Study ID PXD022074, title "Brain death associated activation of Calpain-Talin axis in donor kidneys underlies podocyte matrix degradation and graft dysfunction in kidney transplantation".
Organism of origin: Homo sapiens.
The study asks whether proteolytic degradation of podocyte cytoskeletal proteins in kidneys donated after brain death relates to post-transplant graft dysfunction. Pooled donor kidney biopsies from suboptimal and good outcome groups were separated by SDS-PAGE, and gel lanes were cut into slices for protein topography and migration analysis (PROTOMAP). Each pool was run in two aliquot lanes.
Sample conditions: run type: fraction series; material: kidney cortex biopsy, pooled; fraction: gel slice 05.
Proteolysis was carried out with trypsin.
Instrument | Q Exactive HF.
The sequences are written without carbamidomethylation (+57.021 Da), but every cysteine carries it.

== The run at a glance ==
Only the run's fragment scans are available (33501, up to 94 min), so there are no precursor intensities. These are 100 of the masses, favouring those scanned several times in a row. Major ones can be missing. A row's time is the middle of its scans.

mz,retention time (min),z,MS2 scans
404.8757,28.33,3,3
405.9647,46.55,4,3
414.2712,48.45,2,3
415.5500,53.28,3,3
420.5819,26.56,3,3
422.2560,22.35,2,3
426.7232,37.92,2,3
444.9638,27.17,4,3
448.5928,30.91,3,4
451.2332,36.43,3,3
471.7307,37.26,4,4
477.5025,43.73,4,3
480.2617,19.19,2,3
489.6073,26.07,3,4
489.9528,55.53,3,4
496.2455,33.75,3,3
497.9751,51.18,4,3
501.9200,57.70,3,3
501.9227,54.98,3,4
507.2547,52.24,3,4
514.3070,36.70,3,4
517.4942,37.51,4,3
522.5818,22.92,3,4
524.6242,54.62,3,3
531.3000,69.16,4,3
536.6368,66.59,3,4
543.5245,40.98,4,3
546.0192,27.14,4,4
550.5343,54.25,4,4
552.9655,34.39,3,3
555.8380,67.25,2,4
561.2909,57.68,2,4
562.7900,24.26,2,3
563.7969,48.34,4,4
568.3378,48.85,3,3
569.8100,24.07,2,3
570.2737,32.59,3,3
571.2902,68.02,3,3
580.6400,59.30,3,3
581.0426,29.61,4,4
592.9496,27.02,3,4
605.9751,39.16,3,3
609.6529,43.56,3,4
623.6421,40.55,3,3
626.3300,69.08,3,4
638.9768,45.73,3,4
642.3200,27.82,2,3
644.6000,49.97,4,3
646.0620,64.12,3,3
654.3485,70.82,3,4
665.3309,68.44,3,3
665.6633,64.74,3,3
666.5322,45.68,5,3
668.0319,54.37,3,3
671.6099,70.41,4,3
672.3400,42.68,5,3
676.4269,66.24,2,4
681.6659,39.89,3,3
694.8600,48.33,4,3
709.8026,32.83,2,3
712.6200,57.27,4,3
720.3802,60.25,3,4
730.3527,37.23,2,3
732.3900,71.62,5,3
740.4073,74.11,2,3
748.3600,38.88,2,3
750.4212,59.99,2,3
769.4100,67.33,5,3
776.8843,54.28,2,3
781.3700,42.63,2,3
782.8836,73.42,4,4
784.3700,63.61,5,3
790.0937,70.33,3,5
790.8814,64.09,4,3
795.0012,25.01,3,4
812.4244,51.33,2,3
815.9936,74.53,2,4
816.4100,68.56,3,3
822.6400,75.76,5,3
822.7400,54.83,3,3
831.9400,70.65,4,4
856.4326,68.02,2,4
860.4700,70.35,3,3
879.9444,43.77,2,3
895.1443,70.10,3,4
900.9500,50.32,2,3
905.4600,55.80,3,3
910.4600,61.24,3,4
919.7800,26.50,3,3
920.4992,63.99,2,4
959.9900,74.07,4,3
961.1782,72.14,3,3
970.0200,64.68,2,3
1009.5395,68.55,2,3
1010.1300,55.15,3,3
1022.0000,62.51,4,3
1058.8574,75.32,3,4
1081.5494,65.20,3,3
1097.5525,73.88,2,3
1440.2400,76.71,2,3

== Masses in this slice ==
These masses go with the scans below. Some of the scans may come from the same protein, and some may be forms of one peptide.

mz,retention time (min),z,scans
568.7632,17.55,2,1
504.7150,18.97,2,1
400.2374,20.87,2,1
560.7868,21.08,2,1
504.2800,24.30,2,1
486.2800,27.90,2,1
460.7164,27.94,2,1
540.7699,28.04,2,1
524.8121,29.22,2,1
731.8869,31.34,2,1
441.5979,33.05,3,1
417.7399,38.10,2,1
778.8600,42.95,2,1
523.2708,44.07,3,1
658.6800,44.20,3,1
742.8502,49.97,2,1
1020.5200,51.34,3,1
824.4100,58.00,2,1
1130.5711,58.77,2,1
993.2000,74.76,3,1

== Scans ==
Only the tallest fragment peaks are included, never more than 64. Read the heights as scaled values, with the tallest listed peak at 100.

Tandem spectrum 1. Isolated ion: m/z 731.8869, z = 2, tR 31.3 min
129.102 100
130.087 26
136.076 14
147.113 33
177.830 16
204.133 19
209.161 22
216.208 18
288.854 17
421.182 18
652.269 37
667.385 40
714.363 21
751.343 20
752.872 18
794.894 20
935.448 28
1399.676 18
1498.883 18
Peak annotations: y(1)-H2O at 129.102, y(7) at 652.269, y(1) at 147.113, y(10) at 935.448, y(1)-NH3 at 130.087, y(8) at 751.343, y(2) at 204.133, y(4) at 421.182
Sequence: KGQTLALVGSSGCGK
Probability correct: 90%

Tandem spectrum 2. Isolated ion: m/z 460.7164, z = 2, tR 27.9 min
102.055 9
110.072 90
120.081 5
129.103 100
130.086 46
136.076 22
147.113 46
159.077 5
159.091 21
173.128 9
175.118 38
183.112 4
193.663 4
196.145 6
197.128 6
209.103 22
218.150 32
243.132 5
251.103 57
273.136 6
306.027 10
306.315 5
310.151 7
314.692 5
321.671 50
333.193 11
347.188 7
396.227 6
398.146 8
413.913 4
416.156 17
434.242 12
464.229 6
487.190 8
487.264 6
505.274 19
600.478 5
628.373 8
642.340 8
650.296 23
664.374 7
Peak annotations: y(1)-H2O at 129.103, Imm-H at 110.072, a(2) at 251.103, y(5)++ at 321.671, y(1)-NH3 at 130.086, y(1) at 147.113, int HA at 209.103, Imm-Y at 136.076, Imm-W at 159.091, y(4) at 505.274, b(3) at 416.156, y(3) at 434.242, y(2) at 333.193, b(3)-H2O at 398.146, b(4) at 487.190, y(5) at 642.340, int HAT at 310.151, y(4)-H2O at 487.264
Sequence: DYHATWK
Probability correct: 99%

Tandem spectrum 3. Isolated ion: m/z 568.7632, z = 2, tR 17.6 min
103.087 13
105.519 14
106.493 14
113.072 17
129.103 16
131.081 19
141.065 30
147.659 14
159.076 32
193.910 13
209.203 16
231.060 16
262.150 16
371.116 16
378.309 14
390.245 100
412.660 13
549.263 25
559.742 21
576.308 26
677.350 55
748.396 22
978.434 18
Peak annotations: y(3) at 390.245, y(6) at 677.350, b(2) at 159.076, b(2)-H2O at 141.065, y(5) at 576.308, y(7) at 748.396, a(2) at 131.081, y(9) at 978.434, y(1)-H2O at 129.103, int DD at 231.060, b(4)-H2O at 371.116
Sequence: GTDDATADSRK
Probability correct: 99%

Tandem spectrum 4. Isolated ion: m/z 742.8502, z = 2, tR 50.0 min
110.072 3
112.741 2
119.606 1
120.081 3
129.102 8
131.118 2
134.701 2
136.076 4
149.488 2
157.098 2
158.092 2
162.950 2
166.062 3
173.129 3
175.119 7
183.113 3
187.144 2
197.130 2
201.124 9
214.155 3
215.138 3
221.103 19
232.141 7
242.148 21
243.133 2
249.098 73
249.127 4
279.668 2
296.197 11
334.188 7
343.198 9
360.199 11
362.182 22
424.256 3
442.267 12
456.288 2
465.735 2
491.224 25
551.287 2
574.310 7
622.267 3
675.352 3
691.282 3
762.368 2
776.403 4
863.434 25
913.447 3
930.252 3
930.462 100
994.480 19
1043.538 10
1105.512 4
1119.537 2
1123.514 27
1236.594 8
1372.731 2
Peak annotations: b(2) at 249.098, y(10) at 1123.514, b(4) at 491.224, y(8) at 863.434, b(3) at 362.182, a(2) at 221.103, y(9) at 994.480, int VG-CO at 129.102, y(11) at 1236.594, y(1) at 175.119, y(5) at 574.310, y(2) at 232.141, a(3) at 334.188, y(7) at 776.403, y(10)-H2O at 1105.512, y(6) at 675.352, Imm-H at 110.072, int IE-CO at 215.138, b(5) at 622.267, b(6)-H2O at 691.282, int VG at 157.098, y(1)-NH3 at 158.092, int IE at 243.133
Sequence: (pyro)-QHIEMSTTGWVGR
Probability correct: 99%

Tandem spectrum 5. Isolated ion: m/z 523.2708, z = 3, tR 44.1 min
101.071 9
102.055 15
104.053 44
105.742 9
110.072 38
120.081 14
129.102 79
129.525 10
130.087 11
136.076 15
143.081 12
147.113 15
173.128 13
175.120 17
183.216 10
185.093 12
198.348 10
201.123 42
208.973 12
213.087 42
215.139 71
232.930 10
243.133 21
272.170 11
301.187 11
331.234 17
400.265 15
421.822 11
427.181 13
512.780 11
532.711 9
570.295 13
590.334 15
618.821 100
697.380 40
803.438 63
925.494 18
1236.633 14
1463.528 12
Peak annotations: y(11)++ at 618.821, y(1)-H2O at 129.102, Imm-M at 104.053, b(2) at 201.123, int PD at 213.087, y(6) at 697.380, Imm-H at 110.072, y(8) at 925.494, y(1) at 147.113, y(11) at 1236.633, a(2) at 173.128, y(10)++ at 570.295, int PDVD at 427.181, int PD-CO at 185.093, y(9)++ at 512.780, y(3) at 301.187, y(1)-NH3 at 130.087
Sequence: ISMPDVDLHMKGPK
Probability correct: 99%

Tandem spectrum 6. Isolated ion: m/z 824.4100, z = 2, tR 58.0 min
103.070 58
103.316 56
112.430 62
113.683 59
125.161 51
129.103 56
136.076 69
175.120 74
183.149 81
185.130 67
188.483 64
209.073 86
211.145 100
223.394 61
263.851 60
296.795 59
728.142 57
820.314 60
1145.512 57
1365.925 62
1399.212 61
Peak annotations: no assignments
Sequence: none found

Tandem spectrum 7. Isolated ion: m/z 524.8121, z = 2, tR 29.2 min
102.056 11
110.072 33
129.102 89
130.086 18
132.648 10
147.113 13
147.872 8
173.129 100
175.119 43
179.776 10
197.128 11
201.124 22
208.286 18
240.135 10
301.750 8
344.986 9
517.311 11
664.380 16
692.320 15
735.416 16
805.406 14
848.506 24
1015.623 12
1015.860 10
Peak annotations: a(2) at 173.129, y(1)-H2O at 129.102, y(8) at 848.506, b(2) at 201.124, y(1)-NH3 at 130.086, y(6) at 664.380, y(7) at 735.416, y(1) at 147.113, y(5) at 517.311
Sequence: TVIAFGGQKK
Probability correct: 99%

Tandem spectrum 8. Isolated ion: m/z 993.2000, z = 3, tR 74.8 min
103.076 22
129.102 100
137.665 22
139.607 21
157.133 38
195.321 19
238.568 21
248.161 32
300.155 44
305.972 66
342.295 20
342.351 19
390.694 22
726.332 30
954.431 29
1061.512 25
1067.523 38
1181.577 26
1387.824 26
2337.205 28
Peak annotations: y(1)-H2O at 129.102, b(3) at 300.155, a(2) at 157.133, y(9) at 1067.523, y(2) at 248.161, y(6) at 726.332, y(8) at 954.431
Sequence: ALDIDVEKLTQAELEKLLLDDSFETK at M+1
Probability correct: 60%

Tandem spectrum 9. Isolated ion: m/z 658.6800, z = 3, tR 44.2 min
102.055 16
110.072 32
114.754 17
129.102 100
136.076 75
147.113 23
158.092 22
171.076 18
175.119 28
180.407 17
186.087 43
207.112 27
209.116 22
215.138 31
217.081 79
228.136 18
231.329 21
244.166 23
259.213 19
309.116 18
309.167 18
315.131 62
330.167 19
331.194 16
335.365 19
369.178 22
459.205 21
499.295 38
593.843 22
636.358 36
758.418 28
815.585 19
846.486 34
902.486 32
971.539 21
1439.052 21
Peak annotations: y(1)-H2O at 129.102, b(2) at 217.081, y(14)++ at 758.418, y(1) at 147.113, y(2) at 244.166, y(11)++ at 593.843, y(9) at 971.539, b(4) at 459.205, b(3) at 330.167, Imm-E at 102.055, y(3) at 331.194
Sequence: TDLEITDSKVSNLQVSPK
Probability correct: 90%

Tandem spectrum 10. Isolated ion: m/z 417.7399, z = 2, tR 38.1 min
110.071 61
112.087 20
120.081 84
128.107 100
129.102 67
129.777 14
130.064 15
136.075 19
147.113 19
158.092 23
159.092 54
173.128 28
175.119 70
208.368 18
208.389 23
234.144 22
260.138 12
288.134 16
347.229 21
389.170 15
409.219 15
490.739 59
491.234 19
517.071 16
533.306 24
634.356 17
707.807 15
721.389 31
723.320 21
Peak annotations: y(1)-H2O at 129.102, Imm-W at 159.092, y(6) at 721.389, a(2) at 173.128, y(4) at 533.306, y(2) at 234.144, y(3) at 347.229, y(1) at 147.113, y(5) at 634.356
Sequence: LSTWISK
Probability correct: 99%

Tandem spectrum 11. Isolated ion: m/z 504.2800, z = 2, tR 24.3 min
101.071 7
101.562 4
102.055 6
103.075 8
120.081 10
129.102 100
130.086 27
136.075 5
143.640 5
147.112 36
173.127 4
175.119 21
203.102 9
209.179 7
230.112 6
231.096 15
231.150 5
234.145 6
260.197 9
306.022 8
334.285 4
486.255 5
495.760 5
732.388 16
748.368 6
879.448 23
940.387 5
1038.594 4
Peak annotations: y(1)-H2O at 129.102, y(1) at 147.112, y(1)-NH3 at 130.086, y(7) at 879.448, y(6) at 732.388, Imm-F at 120.081, y(2) at 260.197, Imm-Q at 101.071, b(6) at 748.368, Imm-E at 102.055, precursor-NH3++ at 495.760
Sequence: KFNETQIK
Probability correct: 99%

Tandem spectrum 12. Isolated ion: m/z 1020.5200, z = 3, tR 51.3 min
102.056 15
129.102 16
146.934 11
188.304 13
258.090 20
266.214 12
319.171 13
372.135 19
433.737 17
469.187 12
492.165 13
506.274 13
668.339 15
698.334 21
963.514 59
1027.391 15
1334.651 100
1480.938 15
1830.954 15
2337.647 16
Peak annotations: no assignments
Sequence: not identified

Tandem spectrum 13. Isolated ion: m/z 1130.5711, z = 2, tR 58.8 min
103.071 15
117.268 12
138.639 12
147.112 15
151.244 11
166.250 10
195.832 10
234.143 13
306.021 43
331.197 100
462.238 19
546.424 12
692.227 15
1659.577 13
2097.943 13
Peak annotations: y(3) at 331.197, y(4) at 462.238, y(1) at 147.112, y(2) at 234.143
Sequence: VLEDNSALDKMLQNVQMPSK
Probability correct: 60%

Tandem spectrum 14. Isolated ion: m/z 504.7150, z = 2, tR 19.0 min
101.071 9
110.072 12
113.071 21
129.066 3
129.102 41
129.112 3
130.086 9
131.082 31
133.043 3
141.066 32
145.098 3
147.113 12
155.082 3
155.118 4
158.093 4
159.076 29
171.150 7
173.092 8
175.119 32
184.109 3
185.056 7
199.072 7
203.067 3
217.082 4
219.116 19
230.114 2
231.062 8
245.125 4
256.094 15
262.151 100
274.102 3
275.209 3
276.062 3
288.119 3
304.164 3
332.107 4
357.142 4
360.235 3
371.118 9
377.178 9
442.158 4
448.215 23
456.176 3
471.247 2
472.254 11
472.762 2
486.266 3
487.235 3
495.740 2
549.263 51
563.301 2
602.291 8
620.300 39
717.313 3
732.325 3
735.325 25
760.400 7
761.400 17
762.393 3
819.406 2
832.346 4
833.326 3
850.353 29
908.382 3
Relative to scan 3, the neutral mass is about 128.10 Da lighter. The peaks in common include that scan's b(2). Shifted by that mass: that scan's y(3) to 262.151 (y(2) here), y(5) to 448.215 (y(4) here), y(6) to 549.263 (y(5) here), y(7) to 620.300 (y(6) here), y(9) to 850.353 (y(8) here).
Peak annotations: y(2) at 262.151, y(5) at 549.263, y(6) at 620.300, b(2)-H2O at 141.066, y(1) at 175.119, a(2) at 131.082, b(2) at 159.076, y(8) at 850.353, y(7) at 735.325, y(4) at 448.215, b(3)-H2O at 256.094, y(3) at 377.178, b(4)-H2O at 371.118, int DD at 231.062, int AT at 173.092, y(6)-H2O at 602.291, int DS-H2O at 185.056, int TD-H2O at 199.072, y(1)-NH3 at 158.093, int TD at 217.082, int TDD at 332.107, y(8)-H2O at 832.346, b(5)-H2O at 442.158, y(2)-NH3 at 245.125, Imm-R at 129.112, b(3) at 274.102, int AT-H2O at 155.082, int DAT at 288.119, y(7)-H2O at 717.313, int DS at 203.067, y(8)-NH3 at 833.326, int AT-CO at 145.098
Sequence: GTDDATADSR
Probability correct: 99%

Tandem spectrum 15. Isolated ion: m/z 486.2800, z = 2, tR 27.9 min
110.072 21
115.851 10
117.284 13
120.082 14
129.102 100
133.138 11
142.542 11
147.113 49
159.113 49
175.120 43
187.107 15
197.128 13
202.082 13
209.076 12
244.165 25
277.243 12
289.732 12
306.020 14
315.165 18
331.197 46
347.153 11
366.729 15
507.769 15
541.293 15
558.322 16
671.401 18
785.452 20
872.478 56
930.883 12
Against scan 9, the neutral mass is about 1002.47 Da lighter. Shared peaks include that scan's y(1), y(2) and y(3).
Peak annotations: y(1)-H2O at 129.102, y(8) at 872.478, a(2) at 159.113, y(1) at 147.113, y(3) at 331.197, y(2) at 244.165, y(7) at 785.452, int SNL at 315.165, y(6) at 671.401, y(5) at 558.322, b(2) at 187.107, y(5)-NH3 at 541.293, int SN at 202.082
Sequence: VSNLQVSPK
Probability correct: 99%

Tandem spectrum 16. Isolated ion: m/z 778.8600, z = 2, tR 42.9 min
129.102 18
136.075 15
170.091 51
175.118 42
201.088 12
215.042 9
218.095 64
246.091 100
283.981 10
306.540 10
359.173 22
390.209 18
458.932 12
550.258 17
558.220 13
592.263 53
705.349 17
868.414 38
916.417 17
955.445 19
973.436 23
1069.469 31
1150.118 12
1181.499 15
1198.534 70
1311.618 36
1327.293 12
Peak annotations: b(2) at 246.091, y(10) at 1198.534, a(2) at 218.095, y(5) at 592.263, y(1) at 175.118, y(7) at 868.414, y(11) at 1311.618, b(3) at 359.173, y(8) at 955.445, y(3) at 390.209, y(6) at 705.349, Imm-Y at 136.075, y(10)-NH3 at 1181.499
Sequence: NMIENSYLSDNTR
Probability correct: 90%

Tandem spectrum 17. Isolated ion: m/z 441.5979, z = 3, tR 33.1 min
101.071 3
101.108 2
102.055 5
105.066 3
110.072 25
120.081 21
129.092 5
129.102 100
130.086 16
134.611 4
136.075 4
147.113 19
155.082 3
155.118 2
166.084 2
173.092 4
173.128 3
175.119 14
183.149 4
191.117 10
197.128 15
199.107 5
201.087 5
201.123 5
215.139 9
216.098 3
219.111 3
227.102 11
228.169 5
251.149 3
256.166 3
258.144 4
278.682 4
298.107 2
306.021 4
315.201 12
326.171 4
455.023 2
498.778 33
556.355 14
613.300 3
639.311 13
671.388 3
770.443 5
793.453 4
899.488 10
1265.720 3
Peak annotations: y(1)-H2O at 129.102, y(9)++ at 498.778, y(1) at 147.113, y(1)-NH3 at 130.086, y(5) at 556.355, y(8) at 899.488, b(2) at 228.169, y(7) at 770.443, Imm-E at 102.055, y(5)++ at 278.682, int VPE at 326.171, y(6) at 671.388, Imm-K at 101.108, b(3)-H2O++ at 155.118
Sequence: VKVPEVDVRGPK
Probability correct: 99%

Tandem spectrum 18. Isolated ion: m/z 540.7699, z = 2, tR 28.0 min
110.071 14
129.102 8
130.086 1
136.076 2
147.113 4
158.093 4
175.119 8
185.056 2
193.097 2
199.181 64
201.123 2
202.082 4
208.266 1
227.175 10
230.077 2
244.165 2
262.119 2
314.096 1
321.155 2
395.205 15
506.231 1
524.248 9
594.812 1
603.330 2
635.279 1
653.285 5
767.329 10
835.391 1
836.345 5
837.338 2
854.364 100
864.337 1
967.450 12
Peak annotations: y(7) at 854.364, a(2) at 199.181, y(3) at 395.205, y(8) at 967.450, b(2) at 227.175, y(6) at 767.329, y(4) at 524.248, y(1) at 175.119, y(7)-H2O at 836.345, y(5) at 653.285, int SN at 202.082, y(1)-NH3 at 158.093, int IS at 201.123, y(7)-NH3 at 837.338, y(2)-NH3 at 321.155, Imm-Y at 136.076, y(4)-H2O at 506.231, y(5)-H2O at 635.279
Sequence: IISNEEGYR
Probability correct: 99%

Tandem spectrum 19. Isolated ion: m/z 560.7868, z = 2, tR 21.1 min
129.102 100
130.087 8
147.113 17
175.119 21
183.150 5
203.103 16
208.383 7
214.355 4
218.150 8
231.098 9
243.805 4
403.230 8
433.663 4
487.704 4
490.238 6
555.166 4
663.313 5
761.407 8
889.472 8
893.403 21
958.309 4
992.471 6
Peak annotations: y(1)-H2O at 129.102, y(8) at 893.403, y(1) at 147.113, y(2) at 218.150, y(1)-NH3 at 130.087, y(4) at 403.230, y(9) at 992.471, y(6) at 663.313
Sequence: KVTEMEGQAK
Probability correct: 99%

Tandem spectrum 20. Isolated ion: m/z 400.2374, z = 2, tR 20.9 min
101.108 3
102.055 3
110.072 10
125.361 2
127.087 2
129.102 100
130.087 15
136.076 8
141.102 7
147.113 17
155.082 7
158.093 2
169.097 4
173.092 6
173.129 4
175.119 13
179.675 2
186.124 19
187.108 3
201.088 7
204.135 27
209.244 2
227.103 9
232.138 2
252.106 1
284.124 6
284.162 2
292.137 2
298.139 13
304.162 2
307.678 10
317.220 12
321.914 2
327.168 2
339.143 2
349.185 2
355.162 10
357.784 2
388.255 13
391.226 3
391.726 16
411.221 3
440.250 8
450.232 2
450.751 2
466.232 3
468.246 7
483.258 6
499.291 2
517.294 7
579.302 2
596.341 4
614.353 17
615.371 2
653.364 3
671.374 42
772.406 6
Peak annotations: y(1)-H2O at 129.102, y(7) at 671.374, y(2) at 204.135, b(2) at 186.124, y(1) at 147.113, y(6) at 614.353, precursor-NH3++ at 391.726, y(1)-NH3 at 130.087, y(4) at 388.255, int PEA at 298.139, y(3) at 317.220, int GPEA at 355.162, y(6)++ at 307.678, int PE at 227.103, int GP at 155.082, int PEALG at 468.246, y(5) at 517.294, int EA at 201.088, int GPE at 284.124, b(5) at 483.258, int EA-CO at 173.092, b(2)-NH3 at 169.097, b(6) at 596.341, Imm-E at 102.055, b(7) at 653.364, int PEAL at 411.221, b(5)-NH3 at 466.232, a(1) at 101.108, y(2)-NH3 at 187.108, int GP-CO at 127.087, y(5)-H2O at 499.291
Sequence: KGPEALGK
Probability correct: 99%

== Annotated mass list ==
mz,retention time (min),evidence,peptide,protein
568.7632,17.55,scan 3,GTDDATADSRK,DPP4
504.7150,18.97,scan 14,GTDDATADSR,DPP4
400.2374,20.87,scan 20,KGPEALGK,PIK3C2A
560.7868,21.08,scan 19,KVTEMEGQAK,UACA
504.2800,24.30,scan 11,KFNETQIK,ARHGAP5
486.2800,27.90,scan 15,VSNLQVSPK,PIK3C2A
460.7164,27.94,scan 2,DYHATWK,ARHGAP5
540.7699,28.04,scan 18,IISNEEGYR,DPP4
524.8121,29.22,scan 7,TVIAFGGQKK,ABCB1
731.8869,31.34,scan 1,KGQTLALVGSSGCGK,ABCB1 (or a close relative)
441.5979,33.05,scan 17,VKVPEVDVRGPK,AHNAK
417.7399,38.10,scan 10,LSTWISK,SLC5A12
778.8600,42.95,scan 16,NMIENSYLSDNTR,ARHGAP5
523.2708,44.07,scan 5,ISMPDVDLHMKGPK,AHNAK
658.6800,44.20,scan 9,TDLEITDSKVSNLQVSPK,PIK3C2A
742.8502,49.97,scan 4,(pyro)-QHIEMSTTGWVGR,DPP4
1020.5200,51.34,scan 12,unknown,-
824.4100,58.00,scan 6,unknown,-
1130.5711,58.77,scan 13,VLEDNSALDKMLQNVQMPSK (uncertain),"DPP4, if the peptide is right"
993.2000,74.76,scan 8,ALDIDVEKLTQAELEKLLLDDSFETK at M+1 (uncertain),"PIK3C2A, if the peptide is right"

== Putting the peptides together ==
- Scans 1 and 7: 2 peptides of ATP-dependent translocase ABCB1 (ABCB1, P08183). These scans cover residues 263-272 and 1062-1076 of its 1280 residues. 1 of the peptides could also come from a close relative.
- Scans 2, 11 and 16: 3 peptides of Rho GTPase-activating protein 5 (ARHGAP5, Q13017). These scans cover residues 285-291, 740-747 and 943-955 of its 1502 residues.
- Scans 3, 4, 14 and 18: 4 peptides of Dipeptidyl peptidase 4 (DPP4, P27487). These scans cover residues 31-41, 344-356 and 374-382 of its 766 residues. Scan 13 may belong here too.
- Scans 5 and 17: 2 peptides of Neuroblast differentiation-associated protein AHNAK (AHNAK, Q09666). These scans cover residues 598-609 and 946-959 of its 5890 residues.
- Scans 9, 15 and 20: 3 peptides of Phosphatidylinositol 4-phosphate 3-kinase C2 domain-containing subunit alpha (PIK3C2A, O00443). These scans cover residues 244-261 and 783-790 of its 1686 residues. Scan 8 may belong here too.